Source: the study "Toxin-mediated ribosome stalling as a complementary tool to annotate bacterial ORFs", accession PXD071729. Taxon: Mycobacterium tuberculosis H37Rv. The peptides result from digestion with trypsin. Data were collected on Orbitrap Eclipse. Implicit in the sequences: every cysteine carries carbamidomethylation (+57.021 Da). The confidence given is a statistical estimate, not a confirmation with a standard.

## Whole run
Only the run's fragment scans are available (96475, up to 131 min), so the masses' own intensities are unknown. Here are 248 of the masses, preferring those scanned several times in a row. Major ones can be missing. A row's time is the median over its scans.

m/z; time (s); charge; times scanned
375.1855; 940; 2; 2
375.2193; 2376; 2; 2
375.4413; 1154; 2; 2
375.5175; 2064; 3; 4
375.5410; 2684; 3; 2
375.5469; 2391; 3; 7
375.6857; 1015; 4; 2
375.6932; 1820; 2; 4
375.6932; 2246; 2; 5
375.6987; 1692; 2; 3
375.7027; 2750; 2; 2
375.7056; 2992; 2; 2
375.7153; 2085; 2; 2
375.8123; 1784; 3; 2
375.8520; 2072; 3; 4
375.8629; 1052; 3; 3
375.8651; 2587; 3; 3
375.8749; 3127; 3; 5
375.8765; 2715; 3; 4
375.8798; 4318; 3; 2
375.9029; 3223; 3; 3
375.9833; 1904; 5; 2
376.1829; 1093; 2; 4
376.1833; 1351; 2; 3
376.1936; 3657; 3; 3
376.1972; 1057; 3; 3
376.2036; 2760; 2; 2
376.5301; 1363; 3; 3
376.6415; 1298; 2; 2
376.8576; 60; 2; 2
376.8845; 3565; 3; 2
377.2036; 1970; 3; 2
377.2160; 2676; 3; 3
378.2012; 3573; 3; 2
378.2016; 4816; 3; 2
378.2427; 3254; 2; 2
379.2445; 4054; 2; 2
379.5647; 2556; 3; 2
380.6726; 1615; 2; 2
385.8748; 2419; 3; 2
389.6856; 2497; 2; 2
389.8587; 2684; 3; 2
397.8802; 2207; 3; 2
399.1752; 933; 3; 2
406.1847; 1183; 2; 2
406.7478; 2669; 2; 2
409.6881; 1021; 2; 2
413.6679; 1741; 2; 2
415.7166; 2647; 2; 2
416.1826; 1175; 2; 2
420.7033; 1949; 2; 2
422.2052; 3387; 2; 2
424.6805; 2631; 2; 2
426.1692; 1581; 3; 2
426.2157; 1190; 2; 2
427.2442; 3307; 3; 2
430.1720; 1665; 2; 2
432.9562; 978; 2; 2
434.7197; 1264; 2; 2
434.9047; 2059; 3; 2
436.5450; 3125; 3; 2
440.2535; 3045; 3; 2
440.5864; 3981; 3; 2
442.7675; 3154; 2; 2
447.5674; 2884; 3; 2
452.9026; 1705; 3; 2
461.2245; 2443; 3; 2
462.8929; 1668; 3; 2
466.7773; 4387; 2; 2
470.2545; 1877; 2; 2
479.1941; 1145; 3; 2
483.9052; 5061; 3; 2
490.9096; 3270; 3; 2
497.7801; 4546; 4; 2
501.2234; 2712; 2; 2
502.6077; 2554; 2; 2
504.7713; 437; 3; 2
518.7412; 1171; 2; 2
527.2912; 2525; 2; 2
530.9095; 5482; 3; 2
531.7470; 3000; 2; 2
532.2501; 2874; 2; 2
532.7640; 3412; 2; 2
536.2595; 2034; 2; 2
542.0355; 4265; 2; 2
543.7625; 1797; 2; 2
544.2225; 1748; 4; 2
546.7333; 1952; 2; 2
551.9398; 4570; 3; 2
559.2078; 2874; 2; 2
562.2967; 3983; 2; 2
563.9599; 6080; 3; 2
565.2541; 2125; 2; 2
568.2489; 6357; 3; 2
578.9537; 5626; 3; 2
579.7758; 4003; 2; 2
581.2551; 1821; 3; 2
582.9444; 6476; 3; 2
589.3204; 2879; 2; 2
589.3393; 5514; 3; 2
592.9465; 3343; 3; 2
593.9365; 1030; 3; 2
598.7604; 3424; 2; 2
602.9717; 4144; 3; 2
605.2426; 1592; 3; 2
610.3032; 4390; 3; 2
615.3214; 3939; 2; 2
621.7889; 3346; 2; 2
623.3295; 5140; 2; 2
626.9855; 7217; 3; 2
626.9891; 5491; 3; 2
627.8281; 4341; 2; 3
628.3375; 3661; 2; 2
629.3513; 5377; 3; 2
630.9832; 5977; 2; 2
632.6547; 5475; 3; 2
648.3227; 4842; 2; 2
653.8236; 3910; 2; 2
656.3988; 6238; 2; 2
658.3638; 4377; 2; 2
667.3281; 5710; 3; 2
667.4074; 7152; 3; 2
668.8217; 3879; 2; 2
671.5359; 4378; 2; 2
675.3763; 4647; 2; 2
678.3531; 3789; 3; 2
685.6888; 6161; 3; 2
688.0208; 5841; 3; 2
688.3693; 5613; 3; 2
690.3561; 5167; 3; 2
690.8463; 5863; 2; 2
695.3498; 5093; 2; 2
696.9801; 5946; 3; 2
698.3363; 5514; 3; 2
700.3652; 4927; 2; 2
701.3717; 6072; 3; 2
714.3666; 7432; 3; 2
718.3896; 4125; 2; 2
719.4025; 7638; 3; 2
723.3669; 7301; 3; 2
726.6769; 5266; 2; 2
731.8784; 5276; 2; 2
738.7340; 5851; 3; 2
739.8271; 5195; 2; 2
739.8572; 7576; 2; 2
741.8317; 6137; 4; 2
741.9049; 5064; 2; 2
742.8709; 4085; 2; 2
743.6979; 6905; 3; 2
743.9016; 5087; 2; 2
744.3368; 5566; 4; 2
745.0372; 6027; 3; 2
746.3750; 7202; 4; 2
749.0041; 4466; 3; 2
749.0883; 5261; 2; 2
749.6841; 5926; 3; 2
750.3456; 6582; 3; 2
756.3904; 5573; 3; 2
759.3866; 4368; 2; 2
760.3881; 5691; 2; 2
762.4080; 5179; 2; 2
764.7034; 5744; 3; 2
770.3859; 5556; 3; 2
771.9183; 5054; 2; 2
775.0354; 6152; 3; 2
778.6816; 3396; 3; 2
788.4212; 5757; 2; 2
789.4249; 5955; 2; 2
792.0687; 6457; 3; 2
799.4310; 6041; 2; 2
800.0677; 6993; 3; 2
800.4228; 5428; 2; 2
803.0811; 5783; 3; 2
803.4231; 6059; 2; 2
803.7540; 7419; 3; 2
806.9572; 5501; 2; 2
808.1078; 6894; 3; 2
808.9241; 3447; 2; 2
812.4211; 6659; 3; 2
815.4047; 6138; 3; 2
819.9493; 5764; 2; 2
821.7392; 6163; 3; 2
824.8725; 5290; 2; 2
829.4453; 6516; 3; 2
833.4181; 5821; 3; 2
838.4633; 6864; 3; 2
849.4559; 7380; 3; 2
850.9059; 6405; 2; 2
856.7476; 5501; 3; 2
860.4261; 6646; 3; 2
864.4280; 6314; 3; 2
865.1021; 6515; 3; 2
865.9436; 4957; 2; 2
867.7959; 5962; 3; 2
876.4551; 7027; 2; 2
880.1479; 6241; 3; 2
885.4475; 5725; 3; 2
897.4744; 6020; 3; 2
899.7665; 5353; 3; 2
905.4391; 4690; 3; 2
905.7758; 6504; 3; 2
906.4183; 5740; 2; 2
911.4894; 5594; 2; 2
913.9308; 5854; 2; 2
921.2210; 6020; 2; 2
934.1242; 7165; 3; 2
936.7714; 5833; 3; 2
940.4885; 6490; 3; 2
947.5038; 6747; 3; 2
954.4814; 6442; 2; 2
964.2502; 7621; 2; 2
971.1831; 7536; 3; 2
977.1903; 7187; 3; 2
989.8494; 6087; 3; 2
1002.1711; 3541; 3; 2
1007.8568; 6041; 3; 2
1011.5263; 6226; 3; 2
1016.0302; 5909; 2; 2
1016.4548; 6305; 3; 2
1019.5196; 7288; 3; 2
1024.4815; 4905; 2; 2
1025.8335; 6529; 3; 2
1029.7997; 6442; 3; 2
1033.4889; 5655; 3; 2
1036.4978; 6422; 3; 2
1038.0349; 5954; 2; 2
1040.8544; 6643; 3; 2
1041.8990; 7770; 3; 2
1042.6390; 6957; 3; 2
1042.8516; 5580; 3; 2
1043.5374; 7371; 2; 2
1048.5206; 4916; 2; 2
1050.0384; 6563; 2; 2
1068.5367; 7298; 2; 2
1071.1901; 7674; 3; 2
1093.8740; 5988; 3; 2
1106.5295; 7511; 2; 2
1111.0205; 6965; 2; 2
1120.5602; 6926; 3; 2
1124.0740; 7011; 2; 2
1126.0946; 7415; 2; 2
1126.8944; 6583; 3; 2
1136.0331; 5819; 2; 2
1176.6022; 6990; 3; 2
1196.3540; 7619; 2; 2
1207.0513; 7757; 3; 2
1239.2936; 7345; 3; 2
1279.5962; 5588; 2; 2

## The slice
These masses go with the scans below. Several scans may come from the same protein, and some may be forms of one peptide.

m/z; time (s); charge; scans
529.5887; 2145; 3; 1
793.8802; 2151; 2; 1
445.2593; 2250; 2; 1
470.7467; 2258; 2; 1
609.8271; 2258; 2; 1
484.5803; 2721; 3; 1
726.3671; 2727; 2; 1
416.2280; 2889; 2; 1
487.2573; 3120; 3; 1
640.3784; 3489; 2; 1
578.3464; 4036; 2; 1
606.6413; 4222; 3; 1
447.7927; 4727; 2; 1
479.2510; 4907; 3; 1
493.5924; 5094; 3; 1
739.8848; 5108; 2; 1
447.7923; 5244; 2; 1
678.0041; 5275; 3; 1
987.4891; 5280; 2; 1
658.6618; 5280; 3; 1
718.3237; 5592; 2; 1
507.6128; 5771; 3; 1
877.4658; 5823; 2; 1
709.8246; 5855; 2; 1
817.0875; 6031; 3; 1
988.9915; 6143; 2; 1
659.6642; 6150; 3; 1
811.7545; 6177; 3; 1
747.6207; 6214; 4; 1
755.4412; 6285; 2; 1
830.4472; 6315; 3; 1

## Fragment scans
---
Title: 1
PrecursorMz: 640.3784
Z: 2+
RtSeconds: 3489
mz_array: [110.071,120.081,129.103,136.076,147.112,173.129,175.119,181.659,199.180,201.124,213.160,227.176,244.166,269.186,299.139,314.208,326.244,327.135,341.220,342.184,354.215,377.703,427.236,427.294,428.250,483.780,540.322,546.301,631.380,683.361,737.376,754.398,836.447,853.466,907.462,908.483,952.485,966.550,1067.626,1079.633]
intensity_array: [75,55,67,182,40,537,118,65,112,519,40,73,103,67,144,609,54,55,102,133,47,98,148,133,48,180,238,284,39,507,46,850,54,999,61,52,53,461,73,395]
Best match: TVLIVAHGNSLR
Assignment confidence: 99%
Peak annotations: 853.466 (y8), 754.398 (y7), 314.208 (b3), 173.129 (a2), 201.124 (b2), 683.361 (y6), 966.550 (y9), 1079.633 (y10), 546.301 (y5), 540.322 (y10++), 483.780 (y9++), 427.236 (y8++), 342.184 (y6++), 427.294 (b4), 175.119 (y1), 199.180 (int(LI-CO)), 377.703 (y7++), 110.071 (immonium H), 227.176 (int(LI)), 836.447 (y8-NH3), 326.244 (int(VLI)), 737.376 (y7-NH3), 213.160 (int(VL)), 631.380 (precursor-H2O++)

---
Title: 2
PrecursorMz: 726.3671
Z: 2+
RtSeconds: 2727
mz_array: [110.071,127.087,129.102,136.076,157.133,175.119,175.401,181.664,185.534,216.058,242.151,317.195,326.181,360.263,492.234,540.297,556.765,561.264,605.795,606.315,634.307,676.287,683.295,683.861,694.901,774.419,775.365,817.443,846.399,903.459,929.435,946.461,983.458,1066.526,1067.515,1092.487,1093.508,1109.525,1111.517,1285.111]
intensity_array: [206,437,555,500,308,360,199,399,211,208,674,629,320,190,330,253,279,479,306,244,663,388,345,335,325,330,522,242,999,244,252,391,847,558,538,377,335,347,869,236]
Best match: ALGVGAHAVDEDAAR
Assignment confidence: 99%
Peak annotations: 846.399 (y8), 1111.517 (y11), 983.458 (y9), 242.151 (b3), 634.307 (y13++), 317.195 (y3), 775.365 (y7), 561.264 (y5), 676.287 (y6), 175.119 (y1), 1093.508 (y11-H2O), 492.234 (y9++), 157.133 (a2), 605.795 (y12++), 110.071 (immonium H)

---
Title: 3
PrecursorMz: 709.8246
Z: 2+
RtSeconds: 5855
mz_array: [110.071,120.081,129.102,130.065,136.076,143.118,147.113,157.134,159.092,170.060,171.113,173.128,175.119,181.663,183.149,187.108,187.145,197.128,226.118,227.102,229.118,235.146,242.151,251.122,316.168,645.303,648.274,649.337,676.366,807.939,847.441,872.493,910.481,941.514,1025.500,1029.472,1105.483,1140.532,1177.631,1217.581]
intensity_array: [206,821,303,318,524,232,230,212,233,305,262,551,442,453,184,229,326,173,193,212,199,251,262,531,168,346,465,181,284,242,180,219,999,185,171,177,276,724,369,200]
Best match: MFDDPLQFYSR
Assignment confidence: 90%
Peak annotations: 910.481 (y7), 120.081 (immonium F), 1140.532 (y9), 251.122 (a2), 136.076 (immonium Y), 175.119 (y1), 649.337 (int(PLQFY)), 1025.500 (y8)

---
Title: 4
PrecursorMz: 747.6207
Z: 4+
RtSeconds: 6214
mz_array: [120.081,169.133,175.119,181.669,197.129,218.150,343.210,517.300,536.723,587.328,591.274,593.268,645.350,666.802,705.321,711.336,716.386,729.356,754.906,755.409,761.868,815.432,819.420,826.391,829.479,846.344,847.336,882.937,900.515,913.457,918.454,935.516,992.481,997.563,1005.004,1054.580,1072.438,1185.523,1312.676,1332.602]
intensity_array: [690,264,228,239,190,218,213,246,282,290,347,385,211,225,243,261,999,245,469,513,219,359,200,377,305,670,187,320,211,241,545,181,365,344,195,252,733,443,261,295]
Best match: AVCRDEDPELFFPVGNSGPALAQIADAK
Assignment confidence: 99%
Peak annotations: 716.386 (y7), 1072.438 (b9), 120.081 (immonium F), 846.344 (b7), 755.409 (y16++ 13C), 754.906 (y16++), 1185.523 (b10), 593.268 (b10++), 997.563 (y10), 829.479 (y8), 1332.602 (b11), 536.723 (b9++), 169.133 (int(PV-CO)), 1312.676 (y14), 1054.580 (y11), 517.300 (y5), 666.802 (b11++), 218.150 (y2), 645.350 (y6), 900.515 (y9), 197.129 (int(PV))

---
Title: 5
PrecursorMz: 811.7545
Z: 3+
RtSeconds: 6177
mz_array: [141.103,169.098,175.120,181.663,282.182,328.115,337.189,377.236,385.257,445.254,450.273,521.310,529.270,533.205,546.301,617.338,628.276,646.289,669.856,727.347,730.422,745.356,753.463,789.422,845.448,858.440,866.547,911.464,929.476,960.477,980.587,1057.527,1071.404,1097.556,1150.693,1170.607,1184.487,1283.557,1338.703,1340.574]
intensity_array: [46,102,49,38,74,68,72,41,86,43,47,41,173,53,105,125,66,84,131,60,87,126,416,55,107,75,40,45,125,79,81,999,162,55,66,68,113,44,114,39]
Best match: HLDQMSDDEIVGLNIPTGIPLR
Assignment confidence: 90%
Peak annotations: 753.463 (y7), 1071.404 (b9), 1184.487 (b10), 385.257 (y3), 980.587 (y9), 1150.693 (y11), 175.120 (y1), 1283.557 (b11), 377.236 (y7++), 866.547 (y8), 1340.574 (b12)

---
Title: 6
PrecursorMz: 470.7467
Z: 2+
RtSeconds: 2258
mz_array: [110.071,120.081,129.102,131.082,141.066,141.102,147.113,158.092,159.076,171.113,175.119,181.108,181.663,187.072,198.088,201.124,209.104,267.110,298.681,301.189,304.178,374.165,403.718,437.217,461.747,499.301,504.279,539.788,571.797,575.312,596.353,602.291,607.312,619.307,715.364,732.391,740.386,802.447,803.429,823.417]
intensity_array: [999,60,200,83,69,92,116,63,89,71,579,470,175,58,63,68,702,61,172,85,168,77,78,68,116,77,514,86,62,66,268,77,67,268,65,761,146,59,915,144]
Best match: HAIDLTDR
Assignment confidence: 99%
Peak annotations: 110.071 (immonium H), 803.429 (y7), 732.391 (y6), 209.104 (b2), 175.119 (y1), 504.279 (y4), 181.108 (a2), 619.307 (y5), 304.178 (b3-H2O), 461.747 (precursor-H2O++), 374.165 (y3-NH3), 437.217 (b4), 715.364 (y6-NH3), 158.092 (y1-NH3)

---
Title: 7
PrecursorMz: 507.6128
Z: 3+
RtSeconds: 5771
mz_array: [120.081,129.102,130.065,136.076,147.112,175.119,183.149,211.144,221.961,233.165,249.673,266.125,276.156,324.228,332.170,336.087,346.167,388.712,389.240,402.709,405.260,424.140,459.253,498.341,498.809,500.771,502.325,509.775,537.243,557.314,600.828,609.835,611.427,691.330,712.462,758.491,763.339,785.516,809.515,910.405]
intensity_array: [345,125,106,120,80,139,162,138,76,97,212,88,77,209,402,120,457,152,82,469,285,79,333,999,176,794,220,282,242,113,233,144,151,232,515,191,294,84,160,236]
Best match: AGHVGDPEFLPLLR
Assignment confidence: 90%
Peak annotations: 498.341 (y4), 120.081 (immonium F), 763.339 (b8), 537.243 (b6), 910.405 (b9), 249.673 (y4++), 324.228 (int(LPL)), 758.491 (y6), 611.427 (y5), 175.119 (y1), 266.125 (b3)
Apparently also in the isolation window: GRENPHILTLSPPILLEK, 4+, precursor 507.55. Ions: 147.112 (y1), 276.156 (y2), 389.240 (y3), 502.325 (y4), 691.330 (b6), 712.462 (y6), 809.515 (y7)

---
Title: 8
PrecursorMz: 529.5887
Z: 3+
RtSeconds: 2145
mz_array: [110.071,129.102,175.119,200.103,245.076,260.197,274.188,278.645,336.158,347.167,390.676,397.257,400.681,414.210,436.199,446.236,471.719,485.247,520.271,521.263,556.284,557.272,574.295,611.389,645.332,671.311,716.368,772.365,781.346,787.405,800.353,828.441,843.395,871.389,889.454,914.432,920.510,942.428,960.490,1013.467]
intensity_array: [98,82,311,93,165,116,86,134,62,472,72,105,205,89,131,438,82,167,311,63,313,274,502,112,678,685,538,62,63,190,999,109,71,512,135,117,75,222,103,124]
Best match: RQEAADEAAAQVGDR
Assignment confidence: 99%
Peak annotations: 800.353 (b7), 671.311 (b6), 645.332 (y6), 716.368 (y7), 871.389 (b8), 574.295 (y5), 347.167 (y3), 446.236 (y4), 556.284 (b5), 175.119 (y1), 557.272 (y5-NH3), 942.428 (b9), 400.681 (b7++), 787.405 (y8), 485.247 (b4), 245.076 (int(DE)), 278.645 (b5++), 436.199 (b8++), 1013.467 (b10), 914.432 (a9), 200.103 (int(AQ)), 414.210 (b3), 471.719 (b9++), 843.395 (a8), 336.158 (b6++)

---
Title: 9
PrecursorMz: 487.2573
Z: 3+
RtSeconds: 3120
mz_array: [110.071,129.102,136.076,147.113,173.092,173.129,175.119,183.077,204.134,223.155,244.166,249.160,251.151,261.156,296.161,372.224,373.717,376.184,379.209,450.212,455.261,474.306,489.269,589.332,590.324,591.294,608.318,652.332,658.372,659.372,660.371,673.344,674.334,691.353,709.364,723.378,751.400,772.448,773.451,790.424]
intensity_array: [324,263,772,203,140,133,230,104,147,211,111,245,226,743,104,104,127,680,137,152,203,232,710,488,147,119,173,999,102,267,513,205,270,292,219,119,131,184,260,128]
Best match: QIHGTATVYLDGGK
Assignment confidence: 99%
Peak annotations: 652.332 (y6), 136.076 (immonium Y), 261.156 (y3), 489.269 (y5), 376.184 (y4), 110.071 (immonium H), 691.353 (b7-H2O), 129.102 (y1-H2O), 251.151 (int(IH)), 709.364 (b7), 223.155 (int(IH-CO)), 147.113 (y1), 608.318 (b6), 204.134 (y2), 173.092 (int(TA)), 379.209 (b3), 751.400 (y7), 790.424 (b8-H2O), 591.294 (b6-NH3)
Apparently also in the isolation window: EALADTVVR, 2+, precursor 487.27. Ions: 175.119 (y1), 474.306 (y4), 589.332 (y5), 660.371 (y6), 773.451 (y7)

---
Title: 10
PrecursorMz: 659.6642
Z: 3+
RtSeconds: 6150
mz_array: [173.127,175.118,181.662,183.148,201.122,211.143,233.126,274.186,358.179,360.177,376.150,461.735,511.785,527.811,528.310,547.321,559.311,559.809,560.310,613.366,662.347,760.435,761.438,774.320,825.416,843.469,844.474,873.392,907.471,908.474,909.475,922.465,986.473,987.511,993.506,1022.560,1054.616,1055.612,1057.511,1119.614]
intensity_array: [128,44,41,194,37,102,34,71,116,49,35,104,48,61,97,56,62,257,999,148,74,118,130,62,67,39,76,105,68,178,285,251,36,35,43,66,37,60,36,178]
Best match: YADIGGGPLTECLADVVAR
Assignment confidence: 60%
Other candidates: none of these, 40%
Peak annotations: 907.471 (y18++), 559.311 (y5), 175.118 (y1)

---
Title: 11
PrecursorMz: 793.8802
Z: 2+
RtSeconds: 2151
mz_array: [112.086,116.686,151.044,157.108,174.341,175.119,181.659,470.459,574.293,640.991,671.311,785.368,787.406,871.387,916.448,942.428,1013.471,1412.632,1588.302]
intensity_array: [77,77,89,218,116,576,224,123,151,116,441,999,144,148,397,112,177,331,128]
The same neutral mass as scan 8, at another charge and at about the same time. Recurring here: that scan's b6, b8, b9, b10, y1, y5 and y8.
Best match: RQEAADEAAAQVGDR
Assignment confidence: 90%
Peak annotations: 785.368 (precursor-NH3++), 175.119 (y1), 671.311 (b6), 916.448 (y9), 1412.632 (b14), 157.108 (y1-H2O), 1013.471 (b10), 574.293 (y5), 871.387 (b8), 787.406 (y8), 942.428 (b9), 112.086 (immonium R-NH3)

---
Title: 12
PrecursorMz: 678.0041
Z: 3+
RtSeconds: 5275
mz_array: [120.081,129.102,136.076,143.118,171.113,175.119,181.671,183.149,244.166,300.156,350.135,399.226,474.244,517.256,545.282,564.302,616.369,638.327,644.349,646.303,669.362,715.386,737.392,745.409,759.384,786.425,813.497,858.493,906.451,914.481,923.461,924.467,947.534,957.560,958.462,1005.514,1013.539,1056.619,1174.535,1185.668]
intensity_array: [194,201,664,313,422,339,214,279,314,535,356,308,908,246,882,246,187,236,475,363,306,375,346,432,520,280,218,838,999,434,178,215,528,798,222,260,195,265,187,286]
Best match: GGTYLDPEAAAAGAAAVAGQGRG picked at isotope +1
Assignment confidence: 90%
Peak annotations: 474.244 (y5), 545.282 (y6), 136.076 (immonium Y), 644.349 (y7), 914.481 (y11), 715.386 (y8), 786.425 (y9), 564.302 (y14++), 1174.535 (b13)

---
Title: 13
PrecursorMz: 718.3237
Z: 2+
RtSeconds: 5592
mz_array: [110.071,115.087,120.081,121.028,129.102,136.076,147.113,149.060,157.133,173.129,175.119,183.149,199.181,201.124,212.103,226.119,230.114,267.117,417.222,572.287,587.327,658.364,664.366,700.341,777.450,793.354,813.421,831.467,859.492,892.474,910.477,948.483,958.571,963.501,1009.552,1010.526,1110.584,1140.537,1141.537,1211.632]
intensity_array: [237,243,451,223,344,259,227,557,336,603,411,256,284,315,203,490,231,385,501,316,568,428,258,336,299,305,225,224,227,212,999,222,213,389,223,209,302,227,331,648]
Best match: M[+15.9949]FDDPLQFYSR picked at isotope +1
Assignment confidence: 99%
Peak annotations: 910.477 (y7), 120.081 (immonium F), 175.119 (y1), 267.117 (a2), 700.341 (y5), 1141.537 (y9 13C), 572.287 (y4), 136.076 (immonium Y), 1140.537 (y9), 813.421 (y6), 892.474 (y7-H2O)

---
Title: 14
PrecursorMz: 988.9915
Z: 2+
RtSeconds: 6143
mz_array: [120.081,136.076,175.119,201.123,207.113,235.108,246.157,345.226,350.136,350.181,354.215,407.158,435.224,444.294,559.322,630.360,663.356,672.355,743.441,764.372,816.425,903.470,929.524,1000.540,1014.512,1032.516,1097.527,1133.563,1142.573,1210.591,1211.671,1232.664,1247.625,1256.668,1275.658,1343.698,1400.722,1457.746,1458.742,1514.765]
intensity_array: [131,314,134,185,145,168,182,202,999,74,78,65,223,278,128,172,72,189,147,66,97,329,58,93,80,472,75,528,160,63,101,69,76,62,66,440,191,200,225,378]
Best match: YADIGGGPLTECLADVVAR
Assignment confidence: 99%
Peak annotations: 350.136 (b3), 1133.563 (y10), 1032.516 (y9), 1343.698 (y12), 1514.765 (y15), 903.470 (y8), 136.076 (immonium Y), 444.294 (y4), 1458.742 (y14 13C), 345.226 (y3), 1457.746 (y14), 1400.722 (y13), 672.355 (y12++), 246.157 (y2), 630.360 (y6), 235.108 (b2), 743.441 (y7), 207.113 (a2), 175.119 (y1), 559.322 (y5), 1014.512 (y9-H2O), 663.356 (y12-H2O++)

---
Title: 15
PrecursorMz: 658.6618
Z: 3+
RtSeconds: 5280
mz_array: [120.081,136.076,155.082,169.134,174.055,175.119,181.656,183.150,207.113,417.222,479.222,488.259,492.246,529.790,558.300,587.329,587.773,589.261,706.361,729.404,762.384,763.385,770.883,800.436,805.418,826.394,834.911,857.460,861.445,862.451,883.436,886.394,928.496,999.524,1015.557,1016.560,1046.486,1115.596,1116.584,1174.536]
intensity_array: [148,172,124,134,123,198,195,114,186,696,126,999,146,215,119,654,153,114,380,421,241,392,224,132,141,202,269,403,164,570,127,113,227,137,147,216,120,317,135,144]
Best match: GGTYLDPEAAAAGAAAVAGQGR
Assignment confidence: 90%
Peak annotations: 488.259 (y5), 417.222 (y4), 587.329 (y6), 729.404 (y8), 857.460 (y10), 928.496 (y11), 175.119 (y1), 136.076 (immonium Y), 492.246 (b5), 1174.536 (b13), 999.524 (y12), 800.436 (y9), 1046.486 (b11), 589.261 (b6-H2O), 886.394 (b9-H2O)

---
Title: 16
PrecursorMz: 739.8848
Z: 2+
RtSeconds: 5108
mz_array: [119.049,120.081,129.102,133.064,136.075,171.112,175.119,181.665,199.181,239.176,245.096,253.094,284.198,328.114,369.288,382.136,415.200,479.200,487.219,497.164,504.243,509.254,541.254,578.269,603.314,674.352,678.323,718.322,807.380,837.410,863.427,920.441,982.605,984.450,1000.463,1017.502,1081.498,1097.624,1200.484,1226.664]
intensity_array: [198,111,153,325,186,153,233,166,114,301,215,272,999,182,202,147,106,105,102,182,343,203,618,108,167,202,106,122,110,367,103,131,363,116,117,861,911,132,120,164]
Best match: DHEDPLAATIALGR
Assignment confidence: 90%
Peak annotations: 982.605 (y10), 253.094 (b2), 175.119 (y1), 497.164 (b4), 1226.664 (y12), 382.136 (b3), 1097.624 (y11)
Apparently also in the isolation window: LGLLPM[+15.9949]YAVNQDK, 2+, precursor 739.39. Ions: 171.112 (b2), 284.198 (b3), 504.243 (y4), 603.314 (y5), 674.352 (y6), 837.410 (y7), 984.450 (y8), 1081.498 (y9)

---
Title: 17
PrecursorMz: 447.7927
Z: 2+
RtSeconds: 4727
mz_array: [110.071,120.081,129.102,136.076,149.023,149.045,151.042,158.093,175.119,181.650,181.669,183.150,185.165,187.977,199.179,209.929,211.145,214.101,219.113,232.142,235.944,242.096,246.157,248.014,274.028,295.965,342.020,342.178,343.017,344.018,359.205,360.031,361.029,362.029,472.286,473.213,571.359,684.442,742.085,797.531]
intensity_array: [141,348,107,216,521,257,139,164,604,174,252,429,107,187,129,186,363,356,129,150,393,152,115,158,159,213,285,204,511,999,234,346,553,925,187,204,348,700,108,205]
Best match: PLLVIPSR
Assignment confidence: 90%
Peak annotations: 684.442 (y6), 175.119 (y1), 183.150 (a2), 211.145 (b2), 571.359 (y5), 359.205 (y3), 797.531 (y7), 342.178 (y3-NH3), 472.286 (y4), 158.093 (y1-NH3)

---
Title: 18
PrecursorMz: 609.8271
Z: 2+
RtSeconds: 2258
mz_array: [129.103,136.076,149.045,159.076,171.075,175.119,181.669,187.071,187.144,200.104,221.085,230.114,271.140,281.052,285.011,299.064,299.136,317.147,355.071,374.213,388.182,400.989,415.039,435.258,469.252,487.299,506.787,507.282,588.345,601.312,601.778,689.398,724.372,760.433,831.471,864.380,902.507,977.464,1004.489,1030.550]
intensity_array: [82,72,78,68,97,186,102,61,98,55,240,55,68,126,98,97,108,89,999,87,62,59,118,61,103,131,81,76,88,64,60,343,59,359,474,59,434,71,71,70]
Best match: STQAAATTLAQR
Assignment confidence: 99%
Peak annotations: 831.471 (y8), 902.507 (y9), 760.433 (y7), 689.398 (y6), 175.119 (y1), 487.299 (y4), 299.136 (b3-H2O), 171.075 (b2-H2O), 317.147 (b3), 588.345 (y5), 374.213 (y3), 506.787 (y10-H2O++), 507.282 (y10-NH3++), 1030.550 (y10), 271.140 (int(QAA)), 601.312 (precursor-NH3++), 388.182 (b4), 200.104 (int(QA)), 230.114 (int(TQ))

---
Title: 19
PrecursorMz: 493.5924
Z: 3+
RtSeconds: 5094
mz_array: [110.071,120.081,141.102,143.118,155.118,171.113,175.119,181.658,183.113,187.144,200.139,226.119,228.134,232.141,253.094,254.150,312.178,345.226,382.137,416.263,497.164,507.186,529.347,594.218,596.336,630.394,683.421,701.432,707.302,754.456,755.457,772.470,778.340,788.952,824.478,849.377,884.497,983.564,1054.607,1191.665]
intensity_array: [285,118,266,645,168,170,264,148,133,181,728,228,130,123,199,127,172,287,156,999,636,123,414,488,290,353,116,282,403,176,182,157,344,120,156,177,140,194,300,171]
Same neutral mass as scan 16, at another charge and at about the same time. Shared peaks include that scan's b2, b3, b4 and y1.
Best match: DHEDPLAATIALGR
Assignment confidence: 99%
Peak annotations: 416.263 (y4), 143.118 (int(LG-CO)), 497.164 (b4), 594.218 (b5), 529.347 (y5), 707.302 (b6), 630.394 (y6), 778.340 (b7), 345.226 (y3), 110.071 (immonium H), 701.432 (y7), 175.119 (y1), 253.094 (b2), 849.377 (b8), 754.456 (y8-H2O), 171.113 (int(LG)), 772.470 (y8), 382.137 (b3), 232.141 (y2), 683.421 (y7-H2O)
Apparently also in the isolation window: NIPAGTLIHAVELRPGGGAK, 4+, precursor 493.53. Ions: 228.134 (b2), 755.457 (y8), 884.497 (y9), 983.564 (y10), 1054.607 (y11), 1191.665 (y12)

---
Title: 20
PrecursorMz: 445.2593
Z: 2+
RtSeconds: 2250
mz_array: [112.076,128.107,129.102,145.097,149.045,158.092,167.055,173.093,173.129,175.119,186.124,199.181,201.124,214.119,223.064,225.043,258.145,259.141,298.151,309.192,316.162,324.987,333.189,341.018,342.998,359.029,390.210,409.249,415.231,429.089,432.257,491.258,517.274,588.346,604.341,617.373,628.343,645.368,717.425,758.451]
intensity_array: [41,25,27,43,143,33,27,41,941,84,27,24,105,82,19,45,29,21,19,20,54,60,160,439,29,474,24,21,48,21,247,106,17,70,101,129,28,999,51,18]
Best match: TAIITGASR
Assignment confidence: 90%
Peak annotations: 333.189 (y3), 491.258 (y5), 604.341 (y6), 175.119 (y1), 316.162 (y3-NH3), 717.425 (y7), 145.097 (a2), 173.093 (b2), 158.092 (y1-NH3), 390.210 (y4)

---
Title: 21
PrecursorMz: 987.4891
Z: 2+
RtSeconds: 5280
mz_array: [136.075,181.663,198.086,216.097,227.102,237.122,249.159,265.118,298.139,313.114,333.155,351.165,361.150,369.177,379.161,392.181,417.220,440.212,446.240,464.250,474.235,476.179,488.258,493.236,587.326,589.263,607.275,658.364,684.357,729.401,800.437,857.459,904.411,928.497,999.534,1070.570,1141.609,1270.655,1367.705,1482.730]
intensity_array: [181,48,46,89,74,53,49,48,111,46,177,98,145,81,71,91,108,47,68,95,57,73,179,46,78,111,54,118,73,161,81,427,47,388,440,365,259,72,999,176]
Same neutral mass as scan 15, at another charge and at about the same time. Recurring here: scan 15's y4, y5, y6, y8, y9, y10, y11 and y12.
Best match: GGTYLDPEAAAAGAAAVAGQGR
Assignment confidence: 99%
Peak annotations: 1367.705 (y16), 999.534 (y12), 857.459 (y10), 928.497 (y11), 1070.570 (y13), 1141.609 (y14), 136.075 (immonium Y), 488.258 (y5), 1482.730 (y17), 729.401 (y8), 361.150 (b4-H2O), 658.364 (y7), 589.263 (b6-H2O), 298.139 (int(PEA)), 417.220 (y4), 351.165 (a4), 392.181 (int(YLD)), 216.097 (b3), 800.437 (y9), 369.177 (int(PEAA)), 587.326 (y6), 227.102 (int(PE)), 684.357 (y16++), 1270.655 (y15), 379.161 (b4), 474.235 (b5-H2O), 607.275 (b6), 237.122 (int(TY-CO)), 265.118 (int(TY)), 904.411 (b9), 440.212 (int(PEAAA)), 198.086 (b3-H2O)

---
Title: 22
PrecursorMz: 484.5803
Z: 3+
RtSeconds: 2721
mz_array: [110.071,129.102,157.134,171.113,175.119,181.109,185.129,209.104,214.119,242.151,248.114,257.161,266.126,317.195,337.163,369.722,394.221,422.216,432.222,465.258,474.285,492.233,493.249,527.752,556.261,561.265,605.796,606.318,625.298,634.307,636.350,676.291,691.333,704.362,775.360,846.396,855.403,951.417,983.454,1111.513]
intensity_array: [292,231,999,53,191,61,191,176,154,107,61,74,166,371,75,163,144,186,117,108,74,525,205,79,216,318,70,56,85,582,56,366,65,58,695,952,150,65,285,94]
Same neutral mass as scan 2, in a different charge state and at about the same time. Recurring here: that scan's y6, y7, y8, y9, y9++, y11, y12++ and y13++.
Best match: ALGVGAHAVDEDAAR
Assignment confidence: 99%
Peak annotations: 157.134 (a2), 846.396 (y8), 775.360 (y7), 634.307 (y13++), 492.233 (y9++), 317.195 (y3), 676.291 (y6), 561.265 (y5), 110.071 (immonium H), 983.454 (y9), 556.261 (y11++), 185.129 (b2), 175.119 (y1), 209.104 (int(AH)), 266.126 (int(GAH)), 214.119 (int(GVG)), 432.222 (y4), 242.151 (b3), 1111.513 (y11), 625.298 (y13-H2O++), 527.752 (y10++), 337.163 (int(GAHA)), 605.796 (y12++), 181.109 (int(AH-CO)), 171.113 (int(LG))

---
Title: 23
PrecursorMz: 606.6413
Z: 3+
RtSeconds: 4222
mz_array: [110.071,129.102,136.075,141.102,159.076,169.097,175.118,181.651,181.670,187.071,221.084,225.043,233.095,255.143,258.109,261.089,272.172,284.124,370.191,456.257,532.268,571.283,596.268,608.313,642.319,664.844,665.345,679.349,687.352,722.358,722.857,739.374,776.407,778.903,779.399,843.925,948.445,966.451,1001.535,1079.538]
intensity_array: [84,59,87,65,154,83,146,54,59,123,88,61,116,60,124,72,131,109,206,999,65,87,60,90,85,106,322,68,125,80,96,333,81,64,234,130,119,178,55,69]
Best match: DAALLEHDTLPADPSPR
Assignment confidence: 99%
Peak annotations: 456.257 (y4), 739.374 (y7), 370.191 (y7++), 966.451 (b9), 159.076 (a2), 175.118 (y1), 272.172 (y2), 258.109 (b3), 187.071 (b2), 948.445 (b9-H2O), 284.124 (int(PAD)), 571.283 (y5), 642.319 (y6), 110.071 (immonium H), 169.097 (int(PA)), 1079.538 (b10), 141.102 (int(PA-CO)), 255.143 (y2-NH3)

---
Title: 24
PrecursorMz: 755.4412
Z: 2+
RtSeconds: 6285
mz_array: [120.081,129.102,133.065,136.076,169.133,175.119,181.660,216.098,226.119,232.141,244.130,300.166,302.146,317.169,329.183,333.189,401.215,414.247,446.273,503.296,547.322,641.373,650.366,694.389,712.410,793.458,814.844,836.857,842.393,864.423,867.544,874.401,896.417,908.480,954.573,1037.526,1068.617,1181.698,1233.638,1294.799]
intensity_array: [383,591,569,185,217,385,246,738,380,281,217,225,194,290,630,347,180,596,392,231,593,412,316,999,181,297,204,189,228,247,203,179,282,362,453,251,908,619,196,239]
Best match: SQLLNSLLNLPAAR
Assignment confidence: 99%
Peak annotations: 1068.617 (y10), 216.098 (b2), 329.183 (b3), 1181.698 (y11), 414.247 (y4), 954.573 (y9), 641.373 (y6), 175.119 (y1), 300.166 (y3-NH3), 867.544 (y8)

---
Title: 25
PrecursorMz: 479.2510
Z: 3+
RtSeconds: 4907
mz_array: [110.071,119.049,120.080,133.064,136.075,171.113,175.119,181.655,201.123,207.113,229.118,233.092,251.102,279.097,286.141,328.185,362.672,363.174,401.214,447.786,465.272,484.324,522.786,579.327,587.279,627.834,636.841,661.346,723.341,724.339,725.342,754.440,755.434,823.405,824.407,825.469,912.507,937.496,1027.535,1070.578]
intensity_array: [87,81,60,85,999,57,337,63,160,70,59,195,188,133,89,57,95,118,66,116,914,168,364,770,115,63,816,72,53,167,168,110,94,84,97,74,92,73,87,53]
Best match: YDLDSAMRPLVR
Assignment confidence: 99%
Peak annotations: 136.075 (immonium Y), 465.272 (y8++), 636.841 (y11++), 579.327 (y10++), 522.786 (y9++), 175.119 (y1), 251.102 (a2), 484.324 (y4), 201.123 (int(DL-CO)), 279.097 (b2), 754.440 (y6-NH3), 912.507 (y8-NH3), 1027.535 (y9-NH3), 825.469 (y7-NH3), 627.834 (y11-H2O++), 229.118 (int(DL))
Apparently also in the isolation window: LGLDVLVHGEPER, 3+, precursor 478.60. Ions: 171.113 (b2), 401.214 (y3), 587.279 (y5), 724.339 (y6), 823.405 (y7)

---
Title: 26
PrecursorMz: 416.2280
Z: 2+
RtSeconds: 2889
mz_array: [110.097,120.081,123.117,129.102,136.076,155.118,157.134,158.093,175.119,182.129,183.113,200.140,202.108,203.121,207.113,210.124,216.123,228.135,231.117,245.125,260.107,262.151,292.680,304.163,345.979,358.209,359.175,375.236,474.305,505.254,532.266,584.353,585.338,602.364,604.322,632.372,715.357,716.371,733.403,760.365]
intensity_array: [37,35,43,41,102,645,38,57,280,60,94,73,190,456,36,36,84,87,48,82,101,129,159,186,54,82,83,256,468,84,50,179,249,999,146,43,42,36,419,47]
Best match: VQVSGWR
Assignment confidence: 55%
Other candidates: none of these, 45%
Peak annotations: 175.119 (y1), 604.322 (y5), 228.135 (b2), 505.254 (y4), 200.140 (a2), 158.093 (y1-NH3), 715.357 (y6-NH3), 210.124 (b2-H2O)
Apparently also in the isolation window: VMQVLSR, 2+, precursor 416.74. Ions: 231.117 (b2), 262.151 (y2), 359.175 (b3), 375.236 (y3), 474.305 (y4), 602.364 (y5), 733.403 (y6)

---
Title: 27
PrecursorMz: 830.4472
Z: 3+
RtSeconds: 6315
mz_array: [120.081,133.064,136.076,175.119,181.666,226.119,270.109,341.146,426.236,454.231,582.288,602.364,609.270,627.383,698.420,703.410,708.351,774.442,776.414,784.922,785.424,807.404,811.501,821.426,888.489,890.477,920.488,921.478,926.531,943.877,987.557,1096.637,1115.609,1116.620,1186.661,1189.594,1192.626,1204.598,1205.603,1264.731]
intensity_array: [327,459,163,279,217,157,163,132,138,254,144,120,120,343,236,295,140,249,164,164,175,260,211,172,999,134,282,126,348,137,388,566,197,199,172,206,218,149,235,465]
Best match: GPQYYVVLPDGIAQVNATTAAALR picked at isotope +1
Assignment confidence: 99%
Peak annotations: 888.489 (y9), 987.557 (y10), 703.410 (y7), 920.488 (b8), 175.119 (y1), 807.404 (b7), 454.231 (int(PDGIA)), 774.442 (y8), 1189.594 (b11), 1116.620 (y11 13C), 1115.609 (y11), 785.424 (y16++ 13C), 1186.661 (y12), 776.414 (y16-NH3++), 784.922 (y16++), 270.109 (int(PDG)), 136.076 (immonium Y), 226.119 (int(PQ)), 582.288 (int(PDGIAQ)), 602.364 (y6), 609.270 (b5)

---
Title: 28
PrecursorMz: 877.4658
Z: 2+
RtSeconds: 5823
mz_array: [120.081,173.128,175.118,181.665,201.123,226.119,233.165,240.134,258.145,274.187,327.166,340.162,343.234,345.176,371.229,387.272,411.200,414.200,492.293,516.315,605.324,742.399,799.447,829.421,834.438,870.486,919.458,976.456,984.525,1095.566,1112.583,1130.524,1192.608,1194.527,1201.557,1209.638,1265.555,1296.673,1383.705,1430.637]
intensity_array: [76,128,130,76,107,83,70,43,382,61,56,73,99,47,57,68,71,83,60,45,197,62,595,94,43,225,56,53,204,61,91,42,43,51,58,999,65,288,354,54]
Best match: SLGLSSPQNAPWEIVR
Assignment confidence: 99%
Peak annotations: 1209.638 (y10), 799.447 (y6), 258.145 (b3), 1383.705 (y12), 1296.673 (y11), 870.486 (y7), 984.525 (y8), 605.324 (y10++), 175.118 (y1), 173.128 (a2), 201.123 (b2), 343.234 (a4), 1112.583 (y9), 226.119 (int(PQ)), 340.162 (int(PQN)), 411.200 (int(PQNA)), 387.272 (y3), 1095.566 (y9-NH3), 274.187 (y2), 371.229 (b4), 345.176 (int(GLSS)), 516.315 (y4), 1192.608 (y10-NH3), 240.134 (b3-H2O)

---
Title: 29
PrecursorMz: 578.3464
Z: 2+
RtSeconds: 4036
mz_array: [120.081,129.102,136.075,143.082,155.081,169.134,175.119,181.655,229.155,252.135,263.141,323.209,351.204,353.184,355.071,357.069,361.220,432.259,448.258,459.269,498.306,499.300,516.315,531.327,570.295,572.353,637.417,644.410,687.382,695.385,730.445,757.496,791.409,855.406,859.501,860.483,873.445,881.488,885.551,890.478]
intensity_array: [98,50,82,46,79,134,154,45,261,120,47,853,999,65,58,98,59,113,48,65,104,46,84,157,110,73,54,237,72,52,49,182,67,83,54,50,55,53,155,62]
Best match: AAQQLLVASVR
Assignment confidence: 99%
Peak annotations: 644.410 (y6), 757.496 (y7), 531.327 (y5), 885.551 (y8), 175.119 (y1), 432.259 (y4), 498.306 (y9-H2O++), 361.220 (y3), 143.082 (b2)

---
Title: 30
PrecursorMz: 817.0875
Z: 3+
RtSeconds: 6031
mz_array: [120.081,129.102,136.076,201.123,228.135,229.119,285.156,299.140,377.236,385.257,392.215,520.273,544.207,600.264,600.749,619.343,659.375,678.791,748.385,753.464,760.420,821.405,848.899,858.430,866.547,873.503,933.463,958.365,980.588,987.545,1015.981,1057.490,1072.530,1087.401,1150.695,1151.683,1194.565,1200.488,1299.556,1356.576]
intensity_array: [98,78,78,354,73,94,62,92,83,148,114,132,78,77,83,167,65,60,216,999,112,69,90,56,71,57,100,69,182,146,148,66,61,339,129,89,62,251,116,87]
Compared with scan 5, this peptide measures about 16.00 Da heavier. Shared peaks include that scan's y3, y7, y7++, y8, y9 and y11. Moved by the same mass: scan 5's b9 to 1087.401, b10 to 1200.488, b11 to 1299.556, b12 to 1356.576.
Best match: HLDQM[+15.9949]SDDEIVGLNIPTGIPLR
Assignment confidence: 90%
Peak annotations: 753.464 (y7), 1087.401 (b9), 1200.488 (b10), 980.588 (y9), 385.257 (y3), 1150.695 (y11), 1299.556 (b11), 848.899 (b15++), 1356.576 (b12), 600.749 (b10++), 377.236 (y7++), 544.207 (b9++), 228.135 (int(LN)), 866.547 (y8), 958.365 (b8), 285.156 (int(GLN)), 1072.530 (b20-H2O++), 678.791 (b12++)
Apparently also in the isolation window: DIENQYETQITQIEHEVSSSGQEVQSSAK, 4+, precursor 816.88. Ions: 229.119 (b2), 392.215 (y4), 520.273 (y5), 600.264 (b5), 619.343 (y6), 748.385 (y7), 933.463 (y9), 1194.565 (y12)

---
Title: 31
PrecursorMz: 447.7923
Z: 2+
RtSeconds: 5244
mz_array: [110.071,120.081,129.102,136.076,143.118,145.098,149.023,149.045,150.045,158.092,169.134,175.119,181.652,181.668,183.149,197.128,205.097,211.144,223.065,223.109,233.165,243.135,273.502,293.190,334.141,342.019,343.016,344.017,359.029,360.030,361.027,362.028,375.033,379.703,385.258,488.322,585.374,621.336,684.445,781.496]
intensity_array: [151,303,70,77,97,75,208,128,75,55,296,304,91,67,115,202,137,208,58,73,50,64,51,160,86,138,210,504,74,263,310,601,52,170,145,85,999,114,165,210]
Best match: IPVPSLLR
Assignment confidence: 99%
Peak annotations: 585.374 (y5), 175.119 (y1), 781.496 (y7), 211.144 (b2), 684.445 (y6), 293.190 (y5++), 183.149 (a2), 488.322 (y4), 158.092 (y1-NH3)

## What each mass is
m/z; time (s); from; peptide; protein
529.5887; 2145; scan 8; RQEAADEAAAQVGDR; fabG5
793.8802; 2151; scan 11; RQEAADEAAAQVGDR; fabG5
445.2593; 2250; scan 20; TAIITGASR; fabG5
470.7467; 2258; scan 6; HAIDLTDR; eccB1
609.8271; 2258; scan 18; STQAAATTLAQR; Rv1823
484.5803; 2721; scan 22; ALGVGAHAVDEDAAR; fabG5
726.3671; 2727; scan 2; ALGVGAHAVDEDAAR; fabG5
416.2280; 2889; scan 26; VQVSGWR (uncertain); eccB1, if the peptide is right
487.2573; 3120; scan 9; QIHGTATVYLDGGK; eccB1
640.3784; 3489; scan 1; TVLIVAHGNSLR; gpmA
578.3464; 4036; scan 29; AAQQLLVASVR; Rv1823
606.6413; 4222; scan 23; DAALLEHDTLPADPSPR; eccB1
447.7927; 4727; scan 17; PLLVIPSR; -
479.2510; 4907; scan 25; YDLDSAMRPLVR; gpmA
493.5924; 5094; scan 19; DHEDPLAATIALGR; fabG5
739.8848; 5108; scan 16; DHEDPLAATIALGR; fabG5
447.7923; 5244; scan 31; IPVPSLLR; Rv1823
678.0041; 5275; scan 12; GGTYLDPEAAAAGAAAVAGQGRG picked at isotope +1; gpmA
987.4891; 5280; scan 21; GGTYLDPEAAAAGAAAVAGQGR; gpmA
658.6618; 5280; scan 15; GGTYLDPEAAAAGAAAVAGQGR; gpmA
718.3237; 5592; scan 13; M[+15.9949]FDDPLQFYSR picked at isotope +1; eccB1
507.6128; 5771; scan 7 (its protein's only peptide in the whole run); AGHVGDPEFLPLLR; truA (rests on one peptide)
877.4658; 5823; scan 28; SLGLSSPQNAPWEIVR; eccB1
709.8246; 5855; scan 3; MFDDPLQFYSR; eccB1
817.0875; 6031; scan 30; HLDQM[+15.9949]SDDEIVGLNIPTGIPLR; gpmA
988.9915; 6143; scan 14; YADIGGGPLTECLADVVAR; gpmA
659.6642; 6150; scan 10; YADIGGGPLTECLADVVAR (uncertain); gpmA, if the peptide is right
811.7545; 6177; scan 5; HLDQMSDDEIVGLNIPTGIPLR; gpmA
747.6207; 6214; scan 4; AVCRDEDPELFFPVGNSGPALAQIADAK; whiB1
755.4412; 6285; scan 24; SQLLNSLLNLPAAR; iniA
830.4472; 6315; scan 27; GPQYYVVLPDGIAQVNATTAAALR picked at isotope +1; eccB1

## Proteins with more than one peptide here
- Scans 1, 5, 12, 14, 15, 21, 25 and 30: 6 peptides of 2,3-bisphosphoglycerate-dependent phosphoglycerate mutase (gpmA, P9WIC9). These scans cover residues 141-159, 177-188 and 193-249 of its 249 residues. Scan 10 may belong here too.
- Scans 2, 8, 11, 16, 19, 20 and 22: 4 peptides of Probable short-chain type dehydrogenase/reductase (fabG5, I6YEB6). These scans cover residues 10-18, 41-70 and 198-211 of its 260 residues.
- Scans 3, 6, 9, 13, 23, 27 and 28: 6 peptides of ESX-1 secretion system ATPase EccB1 (eccB1, P9WNR7). These scans cover residues 32-42, 204-211, 275-298, 380-393, 428-443 and 454-470 of its 480 residues. Scan 26 may belong here too.
- Scans 18, 29 and 31: 3 peptides of UPF0749 protein Rv1823 (Rv1823, P9WFG1). These scans cover residues 28-35 and 99-121 of its 307 residues.